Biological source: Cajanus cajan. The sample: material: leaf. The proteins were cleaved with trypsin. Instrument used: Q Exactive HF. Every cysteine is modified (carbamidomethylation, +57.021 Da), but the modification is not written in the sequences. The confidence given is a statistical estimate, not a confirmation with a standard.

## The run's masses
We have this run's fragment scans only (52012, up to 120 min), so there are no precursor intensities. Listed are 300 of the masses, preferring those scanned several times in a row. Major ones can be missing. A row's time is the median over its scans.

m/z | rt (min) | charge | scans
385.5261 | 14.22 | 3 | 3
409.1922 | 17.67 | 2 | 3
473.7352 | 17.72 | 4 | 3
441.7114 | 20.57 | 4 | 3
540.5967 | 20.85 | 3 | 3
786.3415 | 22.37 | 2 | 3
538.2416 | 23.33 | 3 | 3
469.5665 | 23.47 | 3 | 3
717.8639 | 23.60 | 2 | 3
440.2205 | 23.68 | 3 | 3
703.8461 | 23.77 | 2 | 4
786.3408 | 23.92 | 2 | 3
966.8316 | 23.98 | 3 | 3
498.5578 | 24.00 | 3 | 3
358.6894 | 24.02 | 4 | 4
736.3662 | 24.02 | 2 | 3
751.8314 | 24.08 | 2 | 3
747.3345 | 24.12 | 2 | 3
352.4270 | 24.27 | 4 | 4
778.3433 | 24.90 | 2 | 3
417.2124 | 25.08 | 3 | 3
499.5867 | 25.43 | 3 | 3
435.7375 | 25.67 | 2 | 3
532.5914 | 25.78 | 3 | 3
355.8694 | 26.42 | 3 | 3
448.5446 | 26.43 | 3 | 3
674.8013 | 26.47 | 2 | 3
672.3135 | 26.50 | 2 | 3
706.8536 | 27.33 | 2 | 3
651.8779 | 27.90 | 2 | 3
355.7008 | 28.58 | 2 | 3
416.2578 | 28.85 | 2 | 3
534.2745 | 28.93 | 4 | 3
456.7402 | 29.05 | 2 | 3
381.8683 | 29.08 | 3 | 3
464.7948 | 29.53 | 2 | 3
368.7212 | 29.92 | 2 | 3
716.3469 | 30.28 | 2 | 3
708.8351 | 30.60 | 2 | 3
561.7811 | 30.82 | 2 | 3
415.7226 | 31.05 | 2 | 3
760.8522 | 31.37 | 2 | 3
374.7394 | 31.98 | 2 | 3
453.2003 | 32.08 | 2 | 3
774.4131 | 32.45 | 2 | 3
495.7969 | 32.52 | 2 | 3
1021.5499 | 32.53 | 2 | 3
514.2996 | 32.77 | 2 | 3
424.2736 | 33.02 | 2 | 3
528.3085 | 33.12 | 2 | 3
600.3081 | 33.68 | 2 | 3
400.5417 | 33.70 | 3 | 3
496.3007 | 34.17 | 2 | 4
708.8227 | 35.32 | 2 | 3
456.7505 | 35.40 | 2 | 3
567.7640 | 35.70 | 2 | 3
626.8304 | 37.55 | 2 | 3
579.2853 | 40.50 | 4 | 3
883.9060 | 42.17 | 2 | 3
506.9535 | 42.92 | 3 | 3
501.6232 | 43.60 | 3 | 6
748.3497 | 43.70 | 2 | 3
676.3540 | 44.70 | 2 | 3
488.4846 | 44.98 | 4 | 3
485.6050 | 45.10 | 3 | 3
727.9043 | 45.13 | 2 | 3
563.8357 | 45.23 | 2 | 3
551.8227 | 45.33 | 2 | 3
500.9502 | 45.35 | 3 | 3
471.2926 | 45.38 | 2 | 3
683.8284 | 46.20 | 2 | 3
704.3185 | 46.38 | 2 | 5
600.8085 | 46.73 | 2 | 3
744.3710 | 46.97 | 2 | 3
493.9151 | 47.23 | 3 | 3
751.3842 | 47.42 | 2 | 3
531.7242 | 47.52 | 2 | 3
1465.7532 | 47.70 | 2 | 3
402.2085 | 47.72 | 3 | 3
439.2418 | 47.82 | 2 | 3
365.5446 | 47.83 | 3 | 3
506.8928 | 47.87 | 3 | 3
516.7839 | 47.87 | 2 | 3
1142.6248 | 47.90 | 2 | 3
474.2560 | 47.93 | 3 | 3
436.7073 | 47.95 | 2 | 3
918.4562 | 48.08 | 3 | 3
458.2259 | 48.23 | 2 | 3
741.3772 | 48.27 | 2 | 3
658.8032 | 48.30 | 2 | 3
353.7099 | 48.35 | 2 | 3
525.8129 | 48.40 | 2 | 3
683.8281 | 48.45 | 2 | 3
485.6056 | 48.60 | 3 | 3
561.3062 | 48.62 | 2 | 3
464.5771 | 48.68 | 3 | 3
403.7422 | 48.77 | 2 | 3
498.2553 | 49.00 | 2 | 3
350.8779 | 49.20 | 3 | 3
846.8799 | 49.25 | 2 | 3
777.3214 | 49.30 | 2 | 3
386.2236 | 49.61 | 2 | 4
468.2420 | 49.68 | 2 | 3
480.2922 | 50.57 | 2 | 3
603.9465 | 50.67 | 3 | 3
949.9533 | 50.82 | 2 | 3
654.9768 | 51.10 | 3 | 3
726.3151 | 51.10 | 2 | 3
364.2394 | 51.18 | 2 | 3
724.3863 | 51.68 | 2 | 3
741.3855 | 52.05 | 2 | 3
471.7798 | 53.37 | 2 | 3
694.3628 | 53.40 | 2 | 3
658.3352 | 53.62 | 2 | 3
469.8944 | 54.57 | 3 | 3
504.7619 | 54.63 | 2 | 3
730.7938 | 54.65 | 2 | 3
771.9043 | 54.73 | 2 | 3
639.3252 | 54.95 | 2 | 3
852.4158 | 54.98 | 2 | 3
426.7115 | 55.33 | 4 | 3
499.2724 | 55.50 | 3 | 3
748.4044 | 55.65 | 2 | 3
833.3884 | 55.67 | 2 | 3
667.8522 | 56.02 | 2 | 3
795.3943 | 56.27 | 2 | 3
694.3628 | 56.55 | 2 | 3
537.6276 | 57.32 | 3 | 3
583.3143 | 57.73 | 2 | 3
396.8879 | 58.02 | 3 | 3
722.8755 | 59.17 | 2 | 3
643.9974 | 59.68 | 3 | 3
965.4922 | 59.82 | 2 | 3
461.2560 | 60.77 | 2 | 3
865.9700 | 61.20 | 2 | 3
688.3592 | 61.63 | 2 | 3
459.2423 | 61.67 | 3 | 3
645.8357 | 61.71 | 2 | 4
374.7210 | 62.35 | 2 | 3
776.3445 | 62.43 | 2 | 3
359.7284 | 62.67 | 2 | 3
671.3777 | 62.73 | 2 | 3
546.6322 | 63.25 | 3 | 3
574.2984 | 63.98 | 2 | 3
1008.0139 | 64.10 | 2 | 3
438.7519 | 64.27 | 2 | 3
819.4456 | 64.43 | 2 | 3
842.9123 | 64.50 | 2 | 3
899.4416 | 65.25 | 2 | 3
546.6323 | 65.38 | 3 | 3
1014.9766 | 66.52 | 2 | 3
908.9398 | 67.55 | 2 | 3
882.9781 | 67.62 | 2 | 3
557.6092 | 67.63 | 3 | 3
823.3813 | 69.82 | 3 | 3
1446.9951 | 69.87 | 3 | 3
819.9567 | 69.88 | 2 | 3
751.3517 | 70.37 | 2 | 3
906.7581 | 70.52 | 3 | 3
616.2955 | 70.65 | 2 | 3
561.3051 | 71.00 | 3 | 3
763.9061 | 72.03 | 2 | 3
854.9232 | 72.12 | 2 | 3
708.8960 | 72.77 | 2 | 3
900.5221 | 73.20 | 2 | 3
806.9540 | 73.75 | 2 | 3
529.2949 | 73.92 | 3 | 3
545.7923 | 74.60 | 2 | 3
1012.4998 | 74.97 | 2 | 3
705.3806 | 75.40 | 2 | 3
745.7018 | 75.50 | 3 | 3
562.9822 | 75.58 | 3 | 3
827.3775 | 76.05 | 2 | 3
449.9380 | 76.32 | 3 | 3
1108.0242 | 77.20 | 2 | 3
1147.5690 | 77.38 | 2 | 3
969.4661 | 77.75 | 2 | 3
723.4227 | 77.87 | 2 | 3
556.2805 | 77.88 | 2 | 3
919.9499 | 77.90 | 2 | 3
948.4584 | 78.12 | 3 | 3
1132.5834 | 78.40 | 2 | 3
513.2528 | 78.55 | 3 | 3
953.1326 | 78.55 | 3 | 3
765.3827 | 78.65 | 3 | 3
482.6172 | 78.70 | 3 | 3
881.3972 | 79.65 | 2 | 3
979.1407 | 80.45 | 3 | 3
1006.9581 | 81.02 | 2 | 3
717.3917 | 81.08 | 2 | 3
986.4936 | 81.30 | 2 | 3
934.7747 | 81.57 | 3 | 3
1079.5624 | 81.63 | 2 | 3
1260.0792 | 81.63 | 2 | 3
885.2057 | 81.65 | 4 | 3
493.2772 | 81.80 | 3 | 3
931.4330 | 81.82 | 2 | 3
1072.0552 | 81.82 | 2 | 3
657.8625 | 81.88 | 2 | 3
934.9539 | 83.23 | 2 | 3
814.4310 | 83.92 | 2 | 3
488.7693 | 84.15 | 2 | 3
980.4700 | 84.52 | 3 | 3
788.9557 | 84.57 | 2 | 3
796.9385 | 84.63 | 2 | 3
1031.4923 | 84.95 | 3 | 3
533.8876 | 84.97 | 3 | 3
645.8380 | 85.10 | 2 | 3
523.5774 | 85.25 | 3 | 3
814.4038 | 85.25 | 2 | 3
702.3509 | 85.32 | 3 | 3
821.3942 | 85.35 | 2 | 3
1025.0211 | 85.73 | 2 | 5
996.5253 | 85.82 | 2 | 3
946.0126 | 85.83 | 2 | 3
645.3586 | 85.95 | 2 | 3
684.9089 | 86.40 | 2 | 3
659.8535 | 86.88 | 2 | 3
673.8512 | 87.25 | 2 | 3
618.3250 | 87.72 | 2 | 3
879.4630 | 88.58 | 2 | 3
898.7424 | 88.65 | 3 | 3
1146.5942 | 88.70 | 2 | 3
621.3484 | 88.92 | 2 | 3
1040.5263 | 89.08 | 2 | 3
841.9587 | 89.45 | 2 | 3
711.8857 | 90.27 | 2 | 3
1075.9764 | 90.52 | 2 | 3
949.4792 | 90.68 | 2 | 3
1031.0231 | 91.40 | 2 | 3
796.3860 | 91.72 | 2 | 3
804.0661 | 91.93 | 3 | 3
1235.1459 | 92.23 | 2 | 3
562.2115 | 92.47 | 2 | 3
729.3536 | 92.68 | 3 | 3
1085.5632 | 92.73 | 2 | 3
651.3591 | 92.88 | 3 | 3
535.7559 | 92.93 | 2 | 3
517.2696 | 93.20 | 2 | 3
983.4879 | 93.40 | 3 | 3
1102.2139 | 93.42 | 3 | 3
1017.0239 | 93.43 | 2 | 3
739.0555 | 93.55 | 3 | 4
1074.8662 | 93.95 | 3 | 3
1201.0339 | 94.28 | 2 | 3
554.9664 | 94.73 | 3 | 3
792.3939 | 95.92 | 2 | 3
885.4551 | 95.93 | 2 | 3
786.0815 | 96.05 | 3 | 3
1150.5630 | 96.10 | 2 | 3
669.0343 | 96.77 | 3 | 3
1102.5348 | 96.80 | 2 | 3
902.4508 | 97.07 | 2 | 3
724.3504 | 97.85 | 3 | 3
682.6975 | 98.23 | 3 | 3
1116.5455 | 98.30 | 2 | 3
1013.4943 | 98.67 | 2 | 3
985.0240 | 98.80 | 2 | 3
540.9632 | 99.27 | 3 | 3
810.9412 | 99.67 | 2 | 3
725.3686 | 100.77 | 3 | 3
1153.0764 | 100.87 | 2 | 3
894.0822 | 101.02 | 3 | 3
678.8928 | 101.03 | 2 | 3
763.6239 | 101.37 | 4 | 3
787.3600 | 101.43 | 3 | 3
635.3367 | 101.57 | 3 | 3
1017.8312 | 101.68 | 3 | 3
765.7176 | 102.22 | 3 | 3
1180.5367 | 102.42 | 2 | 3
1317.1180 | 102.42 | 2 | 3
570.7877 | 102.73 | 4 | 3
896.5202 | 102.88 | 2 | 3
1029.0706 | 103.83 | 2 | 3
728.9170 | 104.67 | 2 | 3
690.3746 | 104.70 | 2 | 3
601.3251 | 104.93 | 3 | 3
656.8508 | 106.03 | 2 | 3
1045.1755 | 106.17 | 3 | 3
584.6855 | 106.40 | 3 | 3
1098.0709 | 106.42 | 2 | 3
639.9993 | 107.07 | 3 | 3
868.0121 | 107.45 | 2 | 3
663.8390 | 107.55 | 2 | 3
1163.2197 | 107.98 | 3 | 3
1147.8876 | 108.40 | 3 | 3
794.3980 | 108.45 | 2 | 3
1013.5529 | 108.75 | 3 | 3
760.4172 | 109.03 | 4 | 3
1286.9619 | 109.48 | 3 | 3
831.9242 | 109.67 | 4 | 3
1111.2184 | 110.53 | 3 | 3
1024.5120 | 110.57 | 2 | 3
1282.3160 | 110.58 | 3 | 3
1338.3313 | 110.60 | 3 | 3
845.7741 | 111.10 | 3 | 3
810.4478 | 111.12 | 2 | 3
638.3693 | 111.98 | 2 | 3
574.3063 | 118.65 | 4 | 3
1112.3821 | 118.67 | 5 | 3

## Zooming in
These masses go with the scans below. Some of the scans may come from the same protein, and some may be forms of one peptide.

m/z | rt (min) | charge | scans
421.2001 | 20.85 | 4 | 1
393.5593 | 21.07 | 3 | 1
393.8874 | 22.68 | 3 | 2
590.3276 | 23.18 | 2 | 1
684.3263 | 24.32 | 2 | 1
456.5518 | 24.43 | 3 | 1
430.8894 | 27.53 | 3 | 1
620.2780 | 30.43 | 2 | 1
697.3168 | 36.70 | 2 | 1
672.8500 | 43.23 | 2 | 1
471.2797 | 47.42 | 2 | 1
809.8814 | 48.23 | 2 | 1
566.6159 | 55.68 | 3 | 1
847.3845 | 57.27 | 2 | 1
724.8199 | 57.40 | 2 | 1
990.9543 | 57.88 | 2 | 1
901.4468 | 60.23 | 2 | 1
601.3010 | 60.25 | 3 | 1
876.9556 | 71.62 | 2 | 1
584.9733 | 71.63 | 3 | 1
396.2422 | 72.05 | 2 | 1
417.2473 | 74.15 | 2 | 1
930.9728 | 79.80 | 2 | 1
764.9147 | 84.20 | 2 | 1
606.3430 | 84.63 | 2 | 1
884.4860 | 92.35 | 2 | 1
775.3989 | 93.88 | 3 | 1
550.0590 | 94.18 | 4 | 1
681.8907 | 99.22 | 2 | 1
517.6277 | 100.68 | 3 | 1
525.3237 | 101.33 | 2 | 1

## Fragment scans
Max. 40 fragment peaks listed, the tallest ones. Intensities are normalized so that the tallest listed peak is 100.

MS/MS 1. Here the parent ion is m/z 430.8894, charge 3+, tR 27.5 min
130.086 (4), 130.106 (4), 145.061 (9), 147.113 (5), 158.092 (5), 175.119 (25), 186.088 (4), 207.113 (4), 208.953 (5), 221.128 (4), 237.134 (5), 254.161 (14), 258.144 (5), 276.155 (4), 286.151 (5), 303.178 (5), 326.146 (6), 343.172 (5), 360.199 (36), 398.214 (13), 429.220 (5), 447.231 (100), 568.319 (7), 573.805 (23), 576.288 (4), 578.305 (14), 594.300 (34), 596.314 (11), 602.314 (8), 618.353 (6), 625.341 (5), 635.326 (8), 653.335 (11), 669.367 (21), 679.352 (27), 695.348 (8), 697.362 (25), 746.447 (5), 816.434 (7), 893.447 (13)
Fragment matches: y1 175.12; y2 303.18; y3 360.20; y4 447.23; y5 594.30; y6 695.35; y8 893.45; y10++ 573.81; y11++ 602.31; b2 145.06; b4 398.21; b6 596.31; b7 697.36; y1-NH3 158.09; y2-NH3 286.15; y3-NH3 343.17; y4-H2O 429.22; y5-H2O 576.29; b6-H2O 578.31; b7-H2O 679.35; a6 568.32; a7 669.37; int GQ 186.09; int PR 254.16
Candidate: SGPRPTTFSGQR
ID confidence: almost certain, 99%
Other contenders: nothing close

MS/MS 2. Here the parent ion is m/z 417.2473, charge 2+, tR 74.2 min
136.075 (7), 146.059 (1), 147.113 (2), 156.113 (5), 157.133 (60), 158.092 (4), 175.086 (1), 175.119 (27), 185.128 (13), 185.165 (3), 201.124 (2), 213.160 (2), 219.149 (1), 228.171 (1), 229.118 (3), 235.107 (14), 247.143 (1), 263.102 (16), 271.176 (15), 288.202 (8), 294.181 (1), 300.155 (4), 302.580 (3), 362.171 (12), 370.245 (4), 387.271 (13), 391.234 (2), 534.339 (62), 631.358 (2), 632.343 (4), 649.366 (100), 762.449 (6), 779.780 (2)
Fragment matches: y1 175.12; y2 288.20; y3 387.27; y4 534.34; y5 649.37; y6 762.45; b2 185.13; b3 300.16; y1-NH3 158.09; y2-NH3 271.18; y3-NH3 370.25; y5-H2O 631.36; y5-NH3 632.34; a2 157.13; int VL-CO 185.17; int LD-CO 201.12; int VL 213.16; int FV-CO 219.15; int LD 229.12; int DF-CO 235.11; int FV 247.14; int DF 263.10; int DFV 362.17
Candidate: ALDFVLR
ID confidence: almost certain, 99%
Other contenders: nothing close

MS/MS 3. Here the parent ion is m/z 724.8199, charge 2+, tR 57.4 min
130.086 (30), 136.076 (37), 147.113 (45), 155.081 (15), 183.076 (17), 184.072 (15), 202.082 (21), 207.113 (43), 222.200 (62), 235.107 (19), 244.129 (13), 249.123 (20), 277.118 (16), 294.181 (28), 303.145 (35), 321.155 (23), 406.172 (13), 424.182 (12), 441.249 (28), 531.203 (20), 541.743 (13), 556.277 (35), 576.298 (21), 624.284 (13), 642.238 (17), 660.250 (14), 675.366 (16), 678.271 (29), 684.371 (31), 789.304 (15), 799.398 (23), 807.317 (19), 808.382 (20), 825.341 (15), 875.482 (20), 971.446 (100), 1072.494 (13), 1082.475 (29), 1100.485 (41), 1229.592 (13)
Fragment matches: y1 147.11; y2 294.18; y3 441.25; y4 556.28; y5 684.37; y6 799.40; y8 971.45; y9 1100.49; y10++ 624.28; b3 202.08; y1-NH3 130.09; y9-H2O 1082.48; y9-H2O++ 541.74; b3-H2O 184.07; int SF-CO 207.11; int SF 235.11; int DK 244.13; int FE-CO 249.12; int FE 277.12
Candidate: GGSFEGDDKDFFK
ID confidence: almost certain, 99%
Other contenders: nothing close

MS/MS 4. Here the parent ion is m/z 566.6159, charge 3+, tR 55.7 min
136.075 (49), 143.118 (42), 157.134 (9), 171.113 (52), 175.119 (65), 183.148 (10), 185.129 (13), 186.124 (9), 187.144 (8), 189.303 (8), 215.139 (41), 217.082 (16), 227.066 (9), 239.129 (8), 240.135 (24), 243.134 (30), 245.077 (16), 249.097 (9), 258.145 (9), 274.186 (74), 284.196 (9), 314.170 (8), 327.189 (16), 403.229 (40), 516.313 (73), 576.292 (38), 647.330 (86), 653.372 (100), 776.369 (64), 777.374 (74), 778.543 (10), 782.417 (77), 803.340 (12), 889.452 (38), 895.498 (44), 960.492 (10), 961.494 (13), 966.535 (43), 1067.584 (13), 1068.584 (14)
Fragment matches: none
Candidate: no peptide assigned

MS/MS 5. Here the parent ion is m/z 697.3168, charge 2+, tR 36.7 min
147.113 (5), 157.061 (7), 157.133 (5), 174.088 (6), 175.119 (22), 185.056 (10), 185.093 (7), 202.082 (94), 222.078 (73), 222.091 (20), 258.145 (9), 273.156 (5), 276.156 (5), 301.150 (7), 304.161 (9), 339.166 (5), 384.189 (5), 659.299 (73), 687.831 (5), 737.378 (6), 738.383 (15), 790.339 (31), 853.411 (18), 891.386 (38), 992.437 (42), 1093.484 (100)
Fragment matches: y1 175.12; y2 304.16; y5 659.30; y6 790.34; y7 891.39; y8 992.44; y9 1093.48; b2 202.08; b3 301.15; b2-NH3 185.06; b4-H2O 384.19; a2 174.09; a3 273.16
Candidate: SNVTTTMPEEER
ID confidence: almost certain, 99%
Other contenders: nothing close

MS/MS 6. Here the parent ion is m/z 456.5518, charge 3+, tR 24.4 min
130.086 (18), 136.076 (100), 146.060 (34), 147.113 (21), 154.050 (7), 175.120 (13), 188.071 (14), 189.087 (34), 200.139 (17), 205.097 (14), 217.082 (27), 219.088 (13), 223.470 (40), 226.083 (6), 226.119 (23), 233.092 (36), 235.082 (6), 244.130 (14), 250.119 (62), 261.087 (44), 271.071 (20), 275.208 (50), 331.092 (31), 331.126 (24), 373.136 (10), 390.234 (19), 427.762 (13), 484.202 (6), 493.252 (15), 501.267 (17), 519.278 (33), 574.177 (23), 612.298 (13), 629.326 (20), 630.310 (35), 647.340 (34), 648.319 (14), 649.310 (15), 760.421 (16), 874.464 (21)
Fragment matches: y1 147.11; y2 275.21; y3 390.23; y4 519.28; y5 647.34; y6 760.42; y7 874.46; y1-NH3 130.09; y4-H2O 501.27; y5-H2O 629.33; y5-NH3 630.31; y8-H2O++ 493.25; b2-NH3 261.09; a2 250.12; int SE-CO 189.09; int SE 217.08; int DK 244.13; int SEN 331.13; int QED 373.14; Y immonium 136.08
Candidate: NYSENIQEDKK
ID confidence: almost certain, 99%
Other contenders: nothing close

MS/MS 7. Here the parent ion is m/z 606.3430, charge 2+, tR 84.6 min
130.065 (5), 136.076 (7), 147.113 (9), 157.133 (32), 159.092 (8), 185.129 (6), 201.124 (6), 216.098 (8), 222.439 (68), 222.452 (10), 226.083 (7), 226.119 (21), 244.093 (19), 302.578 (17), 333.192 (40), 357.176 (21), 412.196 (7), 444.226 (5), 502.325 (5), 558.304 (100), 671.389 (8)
Fragment matches: y1 147.11; y2 333.19; y4 558.30; y5 671.39; b2 185.13; y3-NH3 444.23; a2 157.13; int NE-CO 216.10; int NE-H2O 226.08; int PQ 226.12; int NE 244.09; int LNE 357.18; int PQW 412.20; W immonium 159.09
Candidate: ALNELIPQWK
ID confidence: highly likely, 90%
Other contenders: nothing close

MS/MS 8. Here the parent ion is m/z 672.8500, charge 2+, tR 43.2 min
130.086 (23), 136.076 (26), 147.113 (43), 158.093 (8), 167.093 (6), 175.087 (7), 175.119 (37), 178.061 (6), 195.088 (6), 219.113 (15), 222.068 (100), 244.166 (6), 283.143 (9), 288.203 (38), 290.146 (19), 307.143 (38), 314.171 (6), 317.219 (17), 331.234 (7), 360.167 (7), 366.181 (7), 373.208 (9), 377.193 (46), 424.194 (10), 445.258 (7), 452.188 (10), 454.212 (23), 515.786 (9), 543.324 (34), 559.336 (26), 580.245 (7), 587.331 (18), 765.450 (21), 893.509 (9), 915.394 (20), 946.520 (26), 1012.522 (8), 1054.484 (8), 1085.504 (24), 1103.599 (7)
Fragment matches: y1 147.11; y3 317.22; y7 765.45; y8 893.51; y9++ 515.79; b5 452.19; b6 580.25; b9 915.39; b11 1085.50; y1-NH3 130.09; a3 158.09; a5 424.19; Y immonium 136.08
Candidate: GGAEHQTYALGIK
ID confidence: almost certain, 99%
Other contenders: nothing close

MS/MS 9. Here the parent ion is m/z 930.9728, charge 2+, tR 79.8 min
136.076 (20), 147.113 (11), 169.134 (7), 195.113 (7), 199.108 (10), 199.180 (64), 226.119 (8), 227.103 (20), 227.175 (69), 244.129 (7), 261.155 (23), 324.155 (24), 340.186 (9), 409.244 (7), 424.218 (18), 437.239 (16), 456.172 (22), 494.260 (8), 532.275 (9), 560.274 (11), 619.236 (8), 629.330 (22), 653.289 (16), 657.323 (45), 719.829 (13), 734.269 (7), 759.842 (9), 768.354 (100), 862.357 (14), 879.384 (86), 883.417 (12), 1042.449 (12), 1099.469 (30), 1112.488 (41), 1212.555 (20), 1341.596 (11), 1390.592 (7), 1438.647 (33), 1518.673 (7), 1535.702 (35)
Fragment matches: y1 147.11; y2 261.16; y3 424.22; y5 653.29; y7 879.38; y8 1042.45; y9 1099.47; y10 1212.56; y11 1341.60; y12 1438.65; y12++ 719.83; y13 1535.70; y13++ 768.35; b2 227.18; y2-NH3 244.13; y7-NH3 862.36; y13-NH3 1518.67; y13-NH3++ 759.84; a2 199.18; int PP 195.11; int PE-CO 199.11; int PE 227.10; int PPE 324.16; int PEL 340.19; int PPEL 437.24; int PEND 456.17; int PPELG 494.26; int PELGY 560.27; int PENDY 619.24; int PPELGY 657.32; Y immonium 136.08
Candidate: IIVPPELGYPENDYNK
ID confidence: almost certain, 99%
Other contenders: nothing close

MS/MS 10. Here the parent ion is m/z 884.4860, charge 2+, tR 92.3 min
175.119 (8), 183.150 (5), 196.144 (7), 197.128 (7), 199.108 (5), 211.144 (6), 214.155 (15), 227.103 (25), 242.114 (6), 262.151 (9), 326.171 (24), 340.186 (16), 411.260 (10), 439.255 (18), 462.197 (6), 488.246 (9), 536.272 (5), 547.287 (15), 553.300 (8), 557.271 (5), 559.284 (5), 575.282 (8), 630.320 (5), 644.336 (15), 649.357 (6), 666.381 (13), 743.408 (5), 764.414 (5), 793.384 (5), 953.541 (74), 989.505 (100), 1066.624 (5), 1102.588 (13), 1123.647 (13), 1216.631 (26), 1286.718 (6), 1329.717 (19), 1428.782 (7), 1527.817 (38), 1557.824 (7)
Fragment matches: y1 175.12; y2 262.15; y4 488.25; y5 559.28; y6 630.32; y7 793.38; y9 989.51; y10 1102.59; y11 1216.63; y12 1329.72; y13 1428.78; y14 1557.82; b2 211.14; b3 340.19; b4 439.26; b6 666.38; b6-NH3 649.36; a2 183.15; a4 411.26; int PV 197.13; int PE-CO 199.11; int PE 227.10; int PEV 326.17; int PEVLN 553.30
Candidate: IPEVLNLPVYAAPESR
ID confidence: almost certain, 99%
Other contenders: nothing close

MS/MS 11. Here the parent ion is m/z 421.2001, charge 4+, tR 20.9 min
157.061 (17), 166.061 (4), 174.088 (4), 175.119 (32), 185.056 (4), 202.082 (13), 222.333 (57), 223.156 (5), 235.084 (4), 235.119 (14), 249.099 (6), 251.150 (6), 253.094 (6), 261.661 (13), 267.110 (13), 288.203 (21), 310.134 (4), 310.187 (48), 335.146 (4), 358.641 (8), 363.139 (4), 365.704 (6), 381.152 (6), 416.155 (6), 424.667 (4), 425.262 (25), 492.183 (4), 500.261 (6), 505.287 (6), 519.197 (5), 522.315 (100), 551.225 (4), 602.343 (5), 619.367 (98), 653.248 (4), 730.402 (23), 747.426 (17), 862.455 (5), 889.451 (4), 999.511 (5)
Fragment matches: y1 175.12; y2 288.20; y3 425.26; y4 522.32; y4++ 261.66; y5 619.37; y5++ 310.19; y6 747.43; y7 862.46; y8 999.51; y8++ 500.26; b2 202.08; y4-NH3 505.29; y5-NH3 602.34; y6-NH3 730.40; y6-NH3++ 365.70; b2-NH3 185.06; a2 174.09; int HL-CO 223.16; int PH 235.12; int HE-H2O 249.10; int HL 251.15; int HD 253.09; int HE 267.11; int NHE-H2O 363.14; int NHE 381.15; int HEHD 519.20
Candidate: SNTNHEHDQPPHLR
ID confidence: almost certain, 99%
Other contenders: nothing close

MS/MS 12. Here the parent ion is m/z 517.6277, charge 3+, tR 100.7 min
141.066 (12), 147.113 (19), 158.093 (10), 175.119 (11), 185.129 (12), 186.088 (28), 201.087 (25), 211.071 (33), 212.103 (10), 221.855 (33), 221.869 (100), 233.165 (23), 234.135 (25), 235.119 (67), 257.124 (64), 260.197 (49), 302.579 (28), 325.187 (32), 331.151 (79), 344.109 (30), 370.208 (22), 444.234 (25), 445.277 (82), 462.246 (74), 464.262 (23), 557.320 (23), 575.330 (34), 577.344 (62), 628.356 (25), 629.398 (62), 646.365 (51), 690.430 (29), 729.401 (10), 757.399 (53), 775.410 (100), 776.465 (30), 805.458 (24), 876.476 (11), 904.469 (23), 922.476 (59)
Fragment matches: y1 147.11; y2 260.20; y4 445.28; y6 629.40; y7 776.47; b2 235.12; b4 462.25; b5 575.33; b6 646.37; b7 775.41; b8 922.48; b3-H2O 331.15; b4-H2O 444.23; b5-H2O 557.32; b6-H2O 628.36; b7-H2O 757.40; b8-H2O 904.47; int GQ-CO 158.09; int LA 185.13; int GQ 186.09; int AE 201.09; int PN 212.10; int AGQ 257.12; int PNI 325.19; int IAGQ 370.21
Candidate: HPNILAEFIAGQLK
ID confidence: almost certain, 99%
Other contenders: nothing close

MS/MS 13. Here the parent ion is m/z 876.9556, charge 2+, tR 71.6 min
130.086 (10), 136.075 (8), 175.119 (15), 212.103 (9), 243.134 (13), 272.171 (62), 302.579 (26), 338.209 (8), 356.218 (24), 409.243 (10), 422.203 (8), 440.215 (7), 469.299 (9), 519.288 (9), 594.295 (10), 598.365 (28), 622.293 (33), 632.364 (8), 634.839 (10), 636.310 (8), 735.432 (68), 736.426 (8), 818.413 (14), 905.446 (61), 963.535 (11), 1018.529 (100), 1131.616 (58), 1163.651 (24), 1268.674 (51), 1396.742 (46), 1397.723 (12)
Fragment matches: y1 175.12; y2 272.17; y7 818.41; y8 905.45; y9 1018.53; y10 1131.62; y11 1268.67; y11++ 634.84; y13 1396.74; b7 622.29; a7 594.30
Candidate: GAEVGAHILSGNVFEPR
ID confidence: almost certain, 99%
Other contenders: nothing close

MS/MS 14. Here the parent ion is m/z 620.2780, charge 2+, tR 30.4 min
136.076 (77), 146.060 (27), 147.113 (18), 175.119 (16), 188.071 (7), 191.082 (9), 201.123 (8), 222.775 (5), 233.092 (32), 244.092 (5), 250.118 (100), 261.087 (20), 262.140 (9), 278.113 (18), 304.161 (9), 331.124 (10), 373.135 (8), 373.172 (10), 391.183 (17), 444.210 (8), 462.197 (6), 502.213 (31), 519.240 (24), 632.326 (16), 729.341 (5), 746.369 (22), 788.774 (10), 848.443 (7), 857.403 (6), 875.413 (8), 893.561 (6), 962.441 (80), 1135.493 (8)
Compared with scan 6, this peptide measures about 128.09 Da lighter. Shared peaks include scan 6's y1. Moved by the same mass: scan 6's y3 to 262.14 (y2 here), y4 to 391.18 (y3 here), y5 to 519.24 (y4 here), y6 to 632.33 (y5 here), y7 to 746.37 (y6 here).
Fragment matches: y1 147.11; y2 262.14; y3 391.18; y4 519.24; y5 632.33; y6 746.37; y7 875.41; y8 962.44; b2 278.11; y3-H2O 373.17; y4-NH3 502.21; y6-NH3 729.34; y7-H2O 857.40; b2-NH3 261.09; a2 250.12; int EN 244.09; int SEN 331.12; int QED 373.14; int SENI 444.21; Y immonium 136.08
Candidate: NYSENIQEDK
ID confidence: almost certain, 99%
Other contenders: nothing close

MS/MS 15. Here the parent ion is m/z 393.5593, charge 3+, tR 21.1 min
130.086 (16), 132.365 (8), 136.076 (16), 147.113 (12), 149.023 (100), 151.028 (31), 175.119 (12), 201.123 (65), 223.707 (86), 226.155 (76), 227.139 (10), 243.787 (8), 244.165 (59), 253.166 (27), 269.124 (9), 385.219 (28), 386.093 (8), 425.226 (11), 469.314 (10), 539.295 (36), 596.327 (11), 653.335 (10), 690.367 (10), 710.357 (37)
Fragment matches: y1 147.11; y2 244.17; y4 469.31; b3 385.22; b5 539.30; b6 653.34; b7 710.36; y1-NH3 130.09; y2-H2O 226.16; y2-NH3 227.14; a2 201.12; int PGN 269.12; int RPGN 425.23
Candidate: DLRPGNGPKPK
ID confidence: almost certain, 99%
Other contenders: nothing close

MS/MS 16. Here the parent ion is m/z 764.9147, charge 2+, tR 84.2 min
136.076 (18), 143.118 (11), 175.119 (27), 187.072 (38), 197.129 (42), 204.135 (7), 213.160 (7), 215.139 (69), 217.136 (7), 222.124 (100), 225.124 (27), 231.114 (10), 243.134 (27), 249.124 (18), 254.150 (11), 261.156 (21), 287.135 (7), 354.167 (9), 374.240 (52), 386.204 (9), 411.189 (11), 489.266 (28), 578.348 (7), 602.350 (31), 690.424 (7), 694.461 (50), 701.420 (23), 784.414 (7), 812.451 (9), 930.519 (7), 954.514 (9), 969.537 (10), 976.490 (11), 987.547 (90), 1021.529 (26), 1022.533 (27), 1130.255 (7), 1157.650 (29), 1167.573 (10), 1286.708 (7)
Fragment matches: y2 204.14; y3 261.16; y4 374.24; y5 489.27; y6 602.35; y7 701.42; y9 930.52; y10 987.55; y12 1157.65; y13 1286.71; b2 243.13; y8-NH3 812.45; y10-H2O 969.54; b2-H2O 225.12; b3-H2O 354.17; b4-H2O 411.19; a2 215.14; int EG 187.07; int VL 213.16; int GTQ 287.14; int GTQV 386.20
Candidate: ELEGIGTQVLDLGGK
ID confidence: almost certain, 99%
Other contenders: nothing close

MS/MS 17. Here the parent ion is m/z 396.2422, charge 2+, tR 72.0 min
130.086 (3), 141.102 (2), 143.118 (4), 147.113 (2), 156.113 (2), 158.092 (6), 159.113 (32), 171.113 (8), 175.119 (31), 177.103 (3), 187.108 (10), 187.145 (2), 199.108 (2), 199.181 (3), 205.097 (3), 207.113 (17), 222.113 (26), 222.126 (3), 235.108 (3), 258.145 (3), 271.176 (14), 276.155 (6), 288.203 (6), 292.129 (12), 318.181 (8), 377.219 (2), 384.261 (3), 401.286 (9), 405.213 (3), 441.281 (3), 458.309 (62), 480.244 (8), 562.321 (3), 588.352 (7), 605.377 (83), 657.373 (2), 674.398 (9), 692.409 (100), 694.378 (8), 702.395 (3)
Fragment matches: y1 175.12; y2 288.20; y3 401.29; y4 458.31; y5 605.38; y6 692.41; b2 187.11; y1-NH3 158.09; y2-NH3 271.18; y3-NH3 384.26; y4-NH3 441.28; y5-NH3 588.35; y6-H2O 674.40; a2 159.11; int GL-CO 143.12; int GL 171.11; int FG-CO 177.10; int FG 205.10; int SF-CO 207.11; int SF 235.11; int SFG 292.13; int FGL 318.18; int SFGL 405.21
Candidate: VSFGLLR
ID confidence: almost certain, 99%
Other contenders: nothing close

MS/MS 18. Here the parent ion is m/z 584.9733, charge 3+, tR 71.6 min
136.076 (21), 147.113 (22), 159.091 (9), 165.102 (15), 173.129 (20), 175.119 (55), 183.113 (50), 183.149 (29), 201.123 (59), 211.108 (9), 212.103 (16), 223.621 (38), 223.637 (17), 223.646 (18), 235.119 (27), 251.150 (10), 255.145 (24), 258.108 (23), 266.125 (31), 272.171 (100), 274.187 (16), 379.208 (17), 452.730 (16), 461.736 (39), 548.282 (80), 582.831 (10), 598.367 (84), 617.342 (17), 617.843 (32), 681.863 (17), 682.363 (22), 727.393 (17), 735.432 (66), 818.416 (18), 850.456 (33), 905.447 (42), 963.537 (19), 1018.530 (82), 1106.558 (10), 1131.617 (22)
The same neutral mass as scan 13, at another charge and at about the same time. The peaks in common include scan 13's y1, y2, y7, y8, y9 and y10.
Fragment matches: y1 175.12; y2 272.17; y4 548.28; y7 818.42; y8 905.45; y9 1018.53; y10 1131.62; b3 258.11; b12 1106.56; y2-NH3 255.15; int GAH 266.13; int GAHI 379.21
Candidate: GAEVGAHILSGNVFEPR
ID confidence: almost certain, 99%
Other contenders: nothing close

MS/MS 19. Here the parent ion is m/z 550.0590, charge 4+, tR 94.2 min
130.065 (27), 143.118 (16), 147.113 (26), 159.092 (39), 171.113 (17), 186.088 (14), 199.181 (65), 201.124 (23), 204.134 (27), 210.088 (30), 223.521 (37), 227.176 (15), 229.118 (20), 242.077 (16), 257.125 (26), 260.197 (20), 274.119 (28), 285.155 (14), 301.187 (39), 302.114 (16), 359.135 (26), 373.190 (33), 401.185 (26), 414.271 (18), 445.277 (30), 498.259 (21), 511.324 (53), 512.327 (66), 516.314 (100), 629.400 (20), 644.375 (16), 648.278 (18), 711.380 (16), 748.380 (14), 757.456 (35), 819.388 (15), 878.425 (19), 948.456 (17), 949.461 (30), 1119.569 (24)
Compared with scan 12, this peptide measures about 646.35 Da heavier. Shared peaks include that scan's y1, y2, y4 and y6.
Fragment matches: y1 147.11; y2 260.20; y4 445.28; y5 516.31; y6 629.40; b2 171.11; b3 285.16; b9++ 498.26; b13++ 711.38; a2 143.12; int ANA 257.13
Candidate: VANAYKHPNILAEFIAGQLK
ID confidence: highly likely, 90%
Other contenders: nothing close

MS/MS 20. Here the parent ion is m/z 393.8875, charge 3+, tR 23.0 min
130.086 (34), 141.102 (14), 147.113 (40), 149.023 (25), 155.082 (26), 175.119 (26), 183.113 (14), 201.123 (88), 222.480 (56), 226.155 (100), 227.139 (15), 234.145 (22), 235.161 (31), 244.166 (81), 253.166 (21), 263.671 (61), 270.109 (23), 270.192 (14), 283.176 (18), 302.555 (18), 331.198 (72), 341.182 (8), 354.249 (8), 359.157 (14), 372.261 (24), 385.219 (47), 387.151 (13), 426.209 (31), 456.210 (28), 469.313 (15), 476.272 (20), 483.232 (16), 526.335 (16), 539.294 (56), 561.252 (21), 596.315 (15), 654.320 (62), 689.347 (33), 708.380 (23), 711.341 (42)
Relative to scan 15, the neutral mass is about 0.98 Da heavier. The peaks in common include that scan's b3, b5, y1, y2 and y4. Shifted by that mass: that scan's b6 to 654.32, b7 to 711.34.
Fragment matches: y1 147.11; y2 244.17; y3 372.26; y4 469.31; y4++ 235.16; y5 526.34; y5++ 263.67; y9++ 476.27; b3 385.22; b5 539.29; b6 654.32; b7 711.34; y1-NH3 130.09; y2-H2O 226.16; y2-NH3 227.14; y3-H2O 354.25; y7-NH3++ 341.18; a2 201.12; int PG 155.08; int PGN(+0.98) 270.11; int LR 270.19; int GPK 283.18; int RPGN(+0.98) 426.21
Candidate: DLRPGN(+0.98)GPKPK
ID confidence: almost certain, 99%
Other contenders: nothing close

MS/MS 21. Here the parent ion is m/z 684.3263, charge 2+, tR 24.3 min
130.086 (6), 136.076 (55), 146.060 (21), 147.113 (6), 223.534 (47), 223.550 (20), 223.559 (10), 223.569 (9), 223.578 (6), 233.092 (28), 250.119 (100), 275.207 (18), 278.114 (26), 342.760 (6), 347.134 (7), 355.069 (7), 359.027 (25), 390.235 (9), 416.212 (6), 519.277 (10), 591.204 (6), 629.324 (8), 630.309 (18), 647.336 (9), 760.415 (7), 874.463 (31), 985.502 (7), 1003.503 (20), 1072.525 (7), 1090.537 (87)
Same neutral mass as scan 6, in a different charge state and at about the same time. Recurring here: that scan's y1, y2, y3, y4, y5, y6 and y7.
Fragment matches: y1 147.11; y2 275.21; y3 390.24; y4 519.28; y5 647.34; y6 760.42; y7 874.46; y8 1003.50; y9 1090.54; b2 278.11; y1-NH3 130.09; y5-H2O 629.32; y5-NH3 630.31; y8-H2O 985.50; y9-H2O 1072.53; b3-H2O 347.13; b5-NH3 591.20; a2 250.12; Y immonium 136.08
Candidate: NYSENIQEDKK
ID confidence: almost certain, 99%
Other contenders: nothing close

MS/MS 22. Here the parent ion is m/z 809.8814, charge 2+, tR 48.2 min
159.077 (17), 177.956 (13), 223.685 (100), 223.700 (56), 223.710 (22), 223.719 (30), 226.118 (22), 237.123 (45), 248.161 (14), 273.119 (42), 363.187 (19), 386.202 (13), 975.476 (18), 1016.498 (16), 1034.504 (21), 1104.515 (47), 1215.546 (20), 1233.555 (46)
Fragment matches: y2 248.16; y3 363.19; y9 975.48; y10 1104.52; y11 1233.56; b2 159.08; b3 273.12; b4 386.20; y11-H2O 1215.55
Candidate: TGNLEENADQAIDTK
ID confidence: almost certain, 99%
Other contenders: nothing close

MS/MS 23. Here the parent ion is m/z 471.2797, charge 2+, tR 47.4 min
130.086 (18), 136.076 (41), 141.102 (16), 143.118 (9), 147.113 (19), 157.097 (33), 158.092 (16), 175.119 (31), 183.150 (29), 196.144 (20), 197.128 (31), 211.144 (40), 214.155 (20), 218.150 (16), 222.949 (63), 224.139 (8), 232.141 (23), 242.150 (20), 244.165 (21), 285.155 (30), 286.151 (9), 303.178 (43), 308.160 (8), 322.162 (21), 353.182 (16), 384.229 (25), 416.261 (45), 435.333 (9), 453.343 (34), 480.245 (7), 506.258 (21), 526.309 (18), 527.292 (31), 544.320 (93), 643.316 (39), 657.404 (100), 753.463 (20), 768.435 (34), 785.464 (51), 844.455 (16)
Fragment matches: y1 175.12; y2 232.14; y3 303.18; y4 416.26; y5 544.32; y6 657.40; y7 785.46; b2 157.10; b3 285.16; y1-NH3 158.09; y3-NH3 286.15; y5-NH3 527.29; y7-NH3 768.44; int QI-CO 214.16; int QI 242.15
Candidate: GVQIQIAGR
ID confidence: almost certain, 99%
Other contenders: nothing close

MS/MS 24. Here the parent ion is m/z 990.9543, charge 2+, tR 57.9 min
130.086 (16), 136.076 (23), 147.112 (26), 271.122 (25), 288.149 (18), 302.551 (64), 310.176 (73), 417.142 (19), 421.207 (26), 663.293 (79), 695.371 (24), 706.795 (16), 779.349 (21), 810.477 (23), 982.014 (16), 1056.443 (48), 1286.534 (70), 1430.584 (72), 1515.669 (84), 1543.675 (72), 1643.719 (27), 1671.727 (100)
Fragment matches: y1 147.11; y2 310.18; y6 695.37; b2 288.15; b5 663.29; b8 1056.44; b10 1286.53; b12 1430.58; b13 1543.68; b14 1671.73; y1-NH3 130.09; y3-NH3 421.21; b2-NH3 271.12; b12-H2O++ 706.80; a13 1515.67; Y immonium 136.08
Candidate: MRYPDYTETESGLQYK
ID confidence: almost certain, 99%
Other contenders: nothing close

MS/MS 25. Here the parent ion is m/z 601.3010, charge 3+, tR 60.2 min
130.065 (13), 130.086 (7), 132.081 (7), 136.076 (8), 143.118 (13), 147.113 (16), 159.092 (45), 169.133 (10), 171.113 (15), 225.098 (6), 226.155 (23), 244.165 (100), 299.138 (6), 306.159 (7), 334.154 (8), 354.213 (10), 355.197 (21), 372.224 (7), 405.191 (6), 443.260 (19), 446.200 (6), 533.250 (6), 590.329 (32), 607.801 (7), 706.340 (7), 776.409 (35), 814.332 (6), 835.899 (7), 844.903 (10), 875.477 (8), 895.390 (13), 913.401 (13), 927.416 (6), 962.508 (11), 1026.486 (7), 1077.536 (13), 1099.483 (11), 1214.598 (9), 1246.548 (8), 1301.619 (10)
Fragment matches: y1 147.11; y2 244.17; y3 372.22; y4 443.26; y5 590.33; y6 776.41; y7 875.48; y8 962.51; y9 1077.54; y10 1214.60; y10++ 607.80; y11 1301.62; y15++ 844.90; b2 171.11; b9 927.42; b10 1026.49; y1-NH3 130.09; y2-H2O 226.16; y3-H2O 354.21; y12-H2O++ 706.34; y15-H2O++ 835.90; b4-H2O 355.20; a2 143.12; int SH 225.10; int WF-CO 306.16; int WF 334.15; int WFA 405.19; int WFAQ 533.25; W immonium 159.09
Candidate: LGTTQSHDSVWFAQPK
ID confidence: almost certain, 99%
Other contenders: nothing close

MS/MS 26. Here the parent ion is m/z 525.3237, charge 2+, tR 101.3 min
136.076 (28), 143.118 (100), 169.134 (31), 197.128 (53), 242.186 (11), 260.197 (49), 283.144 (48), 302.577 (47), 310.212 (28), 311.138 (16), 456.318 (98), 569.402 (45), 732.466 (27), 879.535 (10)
Fragment matches: y2 260.20; y4 456.32; y5 569.40; y6 732.47; y7 879.54; y2-H2O 242.19; a2 143.12; int PV-CO 169.13; int PV 197.13; int FY-CO 283.14; int LPV 310.21; int FY 311.14; Y immonium 136.08
Candidate: GIFYLPVLK
ID confidence: almost certain, 99%
Other contenders: nothing close

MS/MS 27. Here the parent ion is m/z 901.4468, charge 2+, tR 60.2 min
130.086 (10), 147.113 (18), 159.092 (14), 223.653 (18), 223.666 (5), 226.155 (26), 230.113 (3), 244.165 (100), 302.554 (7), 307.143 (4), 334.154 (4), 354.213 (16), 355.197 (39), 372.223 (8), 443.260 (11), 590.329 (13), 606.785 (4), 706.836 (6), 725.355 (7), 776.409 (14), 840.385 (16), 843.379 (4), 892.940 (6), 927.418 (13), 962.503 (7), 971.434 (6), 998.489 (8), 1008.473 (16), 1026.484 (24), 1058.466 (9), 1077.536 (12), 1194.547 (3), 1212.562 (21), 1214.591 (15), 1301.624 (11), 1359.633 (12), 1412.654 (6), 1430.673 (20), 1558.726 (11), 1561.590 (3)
Same neutral mass as scan 25, in a different charge state and at about the same time. Recurring here: scan 25's y3, y4, y5, y6, y8, y9, y10 and y11.
Fragment matches: y1 147.11; y2 244.17; y3 372.22; y4 443.26; y5 590.33; y6 776.41; y8 962.50; y9 1077.54; y10 1214.59; y11 1301.62; b7 725.36; b8 840.39; b9 927.42; b10 1026.48; b11 1212.56; b11++ 606.79; b12 1359.63; b13 1430.67; b14 1558.73; y1-NH3 130.09; y2-H2O 226.16; y3-H2O 354.21; b4-H2O 355.20; b10-H2O 1008.47; b11-H2O 1194.55; b13-H2O 1412.65; b13-H2O++ 706.84; a10 998.49; parent-NH3++ 892.94; int TQ 230.11; int WF 334.15; W immonium 159.09
Candidate: LGTTQSHDSVWFAQPK
ID confidence: almost certain, 99%
Other contenders: nothing close

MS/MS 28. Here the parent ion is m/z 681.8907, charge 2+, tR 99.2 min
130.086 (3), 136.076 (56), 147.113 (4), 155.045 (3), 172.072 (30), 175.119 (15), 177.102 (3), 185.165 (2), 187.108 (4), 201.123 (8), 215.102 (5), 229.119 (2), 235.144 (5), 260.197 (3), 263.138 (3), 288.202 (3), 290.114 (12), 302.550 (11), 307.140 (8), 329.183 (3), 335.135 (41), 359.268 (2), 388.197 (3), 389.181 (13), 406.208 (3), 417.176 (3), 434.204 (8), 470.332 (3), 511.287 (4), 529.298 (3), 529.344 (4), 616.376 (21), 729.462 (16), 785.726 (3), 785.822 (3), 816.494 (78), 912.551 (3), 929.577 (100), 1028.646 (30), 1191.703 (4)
Fragment matches: y1 175.12; y2 288.20; y4 529.34; y5 616.38; y6 729.46; y7 816.49; y8 929.58; y9 1028.65; y10 1191.70; b2 172.07; b3 335.14; b4 434.20; y8-NH3 912.55; b2-NH3 155.05; b4-NH3 417.18; a3 307.14; a4 406.21; int IS 201.12; int YV-CO 235.14; int YV 263.14; int LSQ 329.18; Y immonium 136.08
Candidate: GNYVISLSQLIR
ID confidence: almost certain, 99%
Other contenders: nothing close

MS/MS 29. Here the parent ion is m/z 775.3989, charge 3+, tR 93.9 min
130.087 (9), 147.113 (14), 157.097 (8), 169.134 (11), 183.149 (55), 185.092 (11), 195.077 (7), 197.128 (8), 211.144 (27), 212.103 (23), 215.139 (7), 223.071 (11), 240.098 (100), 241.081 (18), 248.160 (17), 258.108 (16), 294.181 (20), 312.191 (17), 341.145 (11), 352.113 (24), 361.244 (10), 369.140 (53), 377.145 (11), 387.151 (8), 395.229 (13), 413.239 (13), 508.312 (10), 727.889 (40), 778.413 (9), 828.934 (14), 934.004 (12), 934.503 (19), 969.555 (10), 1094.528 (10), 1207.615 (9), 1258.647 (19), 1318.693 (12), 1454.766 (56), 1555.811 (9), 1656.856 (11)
Fragment matches: y1 147.11; y2 248.16; y3 361.24; y4 508.31; y7 969.56; y10 1258.65; y12 1454.77; y12++ 727.89; y13 1555.81; y13++ 778.41; y14 1656.86; y14++ 828.93; y16++ 934.00; b2 258.11; b3 387.15; y1-NH3 130.09; b2-H2O 240.10; b2-NH3 241.08; b3-H2O 369.14; int PV-CO 169.13; int PI-CO 183.15; int PV 197.13; int PI 211.14; int IT 215.14; int PIT-H2O 294.18; int PIT 312.19; int PITT 413.24; y16++ isotope 934.50
Candidate: EQEAPITTPVSSDKFWFLTK
ID confidence: almost certain, 99%
Other contenders: nothing close

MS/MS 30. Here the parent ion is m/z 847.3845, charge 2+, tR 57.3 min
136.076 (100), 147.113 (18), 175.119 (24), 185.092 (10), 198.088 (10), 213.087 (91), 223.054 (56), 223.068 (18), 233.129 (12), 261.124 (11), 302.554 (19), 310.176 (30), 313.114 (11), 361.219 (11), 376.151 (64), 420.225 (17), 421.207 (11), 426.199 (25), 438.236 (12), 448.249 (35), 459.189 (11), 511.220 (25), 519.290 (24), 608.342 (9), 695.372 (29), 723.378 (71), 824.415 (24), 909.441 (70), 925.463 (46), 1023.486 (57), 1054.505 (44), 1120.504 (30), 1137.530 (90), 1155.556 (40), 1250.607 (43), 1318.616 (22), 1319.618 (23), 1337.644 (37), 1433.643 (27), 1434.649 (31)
Against scan 24, the neutral mass is about 287.14 Da lighter. Recurring here: scan 24's y1, y2 and y6. Shifted by that mass: scan 24's b5 to 376.15 (b3 here).
Fragment matches: y1 147.11; y2 310.18; y3 438.24; y5 608.34; y6 695.37; y7 824.42; y8 925.46; y9 1054.51; y10 1155.56; y11 1318.62; y12 1433.64; b2 261.12; b3 376.15; y3-H2O 420.23; y3-NH3 421.21; a2 233.13; int PD-CO 185.09; int PD 213.09; Y immonium 136.08; y11 isotope 1319.62; y12 isotope 1434.65
Candidate: YPDYTETESGLQYK
ID confidence: almost certain, 99%
Other contenders: nothing close

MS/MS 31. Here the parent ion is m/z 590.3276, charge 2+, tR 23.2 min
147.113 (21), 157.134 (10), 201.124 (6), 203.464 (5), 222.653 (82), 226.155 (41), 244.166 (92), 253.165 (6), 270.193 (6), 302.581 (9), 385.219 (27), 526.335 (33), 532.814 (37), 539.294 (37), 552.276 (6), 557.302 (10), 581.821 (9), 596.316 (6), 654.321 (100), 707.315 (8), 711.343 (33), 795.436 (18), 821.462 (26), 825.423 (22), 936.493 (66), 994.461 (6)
The same neutral mass as scan 20, at another charge and at about the same time. The peaks in common include scan 20's b3, b5, b6, b7, y1, y2 and y5.
Fragment matches: y1 147.11; y2 244.17; y5 526.34; y8 795.44; y10++ 532.81; b3 385.22; b5 539.29; b6 654.32; b7 711.34; b9 936.49; y2-H2O 226.16; a2 201.12; parent-NH3++ 581.82; int LR 270.19; int PGN(+0.98)GPK 552.28
Candidate: DLRPGN(+0.98)GPKPK
ID confidence: almost certain, 99%
Other contenders: nothing close

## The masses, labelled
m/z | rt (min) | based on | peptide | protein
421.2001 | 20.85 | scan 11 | SNTNHEHDQPPHLR | Electron transfer flavoprotein-ubiquinone oxidoreductase (A0A151SUH5)
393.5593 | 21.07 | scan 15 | DLRPGNGPKPK | peptidylprolyl isomerase (A0A151TD73)
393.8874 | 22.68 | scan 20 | DLRPGN(+0.98)GPKPK | peptidylprolyl isomerase (A0A151TD73)
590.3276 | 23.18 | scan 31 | DLRPGN(+0.98)GPKPK | peptidylprolyl isomerase (A0A151TD73)
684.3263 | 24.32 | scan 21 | NYSENIQEDKK | rps3
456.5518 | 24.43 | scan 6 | NYSENIQEDKK | rps3
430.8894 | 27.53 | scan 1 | SGPRPTTFSGQR | peptidylprolyl isomerase (A0A151TD73)
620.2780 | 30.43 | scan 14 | NYSENIQEDK | rps3
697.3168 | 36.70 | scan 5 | SNVTTTMPEEER | Peptidase M50 domain-containing protein (A0A151TA22)
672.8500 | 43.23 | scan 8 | GGAEHQTYALGIK | Electron transfer flavoprotein-ubiquinone oxidoreductase (A0A151SUH5)
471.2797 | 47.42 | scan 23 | GVQIQIAGR | rps3
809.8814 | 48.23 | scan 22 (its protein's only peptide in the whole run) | TGNLEENADQAIDTK | Uncharacterized protein (A0A151R0Q1) (rests on one peptide)
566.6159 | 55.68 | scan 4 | unknown | -
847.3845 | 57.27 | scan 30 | YPDYTETESGLQYK | peptidylprolyl isomerase (A0A151TD73)
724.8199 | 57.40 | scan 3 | GGSFEGDDKDFFK | peptidylprolyl isomerase (A0A151TD73)
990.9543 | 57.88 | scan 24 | MRYPDYTETESGLQYK | peptidylprolyl isomerase (A0A151TD73)
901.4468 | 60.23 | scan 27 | LGTTQSHDSVWFAQPK | rps3
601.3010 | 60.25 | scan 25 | LGTTQSHDSVWFAQPK | rps3
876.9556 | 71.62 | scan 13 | GAEVGAHILSGNVFEPR | Electron transfer flavoprotein-ubiquinone oxidoreductase (A0A151SUH5)
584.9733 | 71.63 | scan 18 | GAEVGAHILSGNVFEPR | Electron transfer flavoprotein-ubiquinone oxidoreductase (A0A151SUH5)
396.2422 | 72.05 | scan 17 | VSFGLLR | Peptidase M50 domain-containing protein (A0A151TA22)
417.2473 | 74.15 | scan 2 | ALDFVLR | peptidylprolyl isomerase (A0A151TD73)
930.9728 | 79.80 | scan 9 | IIVPPELGYPENDYNK | peptidylprolyl isomerase (A0A151TD73)
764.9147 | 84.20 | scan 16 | ELEGIGTQVLDLGGK | Amidohydrolase ytcJ (A0A151S2J9)
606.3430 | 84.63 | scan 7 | ALNELIPQWK | Electron transfer flavoprotein-ubiquinone oxidoreductase (A0A151SUH5)
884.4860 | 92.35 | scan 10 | IPEVLNLPVYAAPESR | Electron transfer flavoprotein-ubiquinone oxidoreductase (A0A151SUH5)
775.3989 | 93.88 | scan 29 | EQEAPITTPVSSDKFWFLTK | Electron transfer flavoprotein-ubiquinone oxidoreductase (A0A151SUH5)
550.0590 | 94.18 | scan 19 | VANAYKHPNILAEFIAGQLK | rps3
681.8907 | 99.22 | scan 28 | GNYVISLSQLIR | Electron transfer flavoprotein-ubiquinone oxidoreductase (A0A151SUH5)
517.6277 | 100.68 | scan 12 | HPNILAEFIAGQLK | rps3
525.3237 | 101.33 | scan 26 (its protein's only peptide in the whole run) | GIFYLPVLK | UPF0481 protein At3g02645 family (A0A151QP55) (rests on one peptide)

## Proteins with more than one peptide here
- Scans 1, 2, 3, 9, 15, 20, 24, 30 and 31: 7 peptides of peptidylprolyl isomerase (KK1_019615, A0A151TD73). These scans cover residues 43-69, 98-110 and 137-171 of its 192 residues.
- Scans 5 and 17: 2 peptides of Peptidase M50 domain-containing protein (KK1_018462, A0A151TA22). These scans cover residues 87-98 and 225-231 of its 551 residues.
- Scans 6, 12, 14, 19, 21, 23, 25 and 27: 6 peptides of Small ribosomal subunit protein uS3c (rps3, A0A1D8DAV5). These scans cover residues 13-39, 118-137 and 160-168 of its 219 residues.
- Scans 7, 8, 10, 11, 13, 18, 28 and 29: 7 peptides of Electron transfer flavoprotein-ubiquinone oxidoreductase (KK1_013838, A0A151SUH5). These scans cover residues 17-63, 77-88, 173-185, 422-435 and 441-456 of its 513 residues.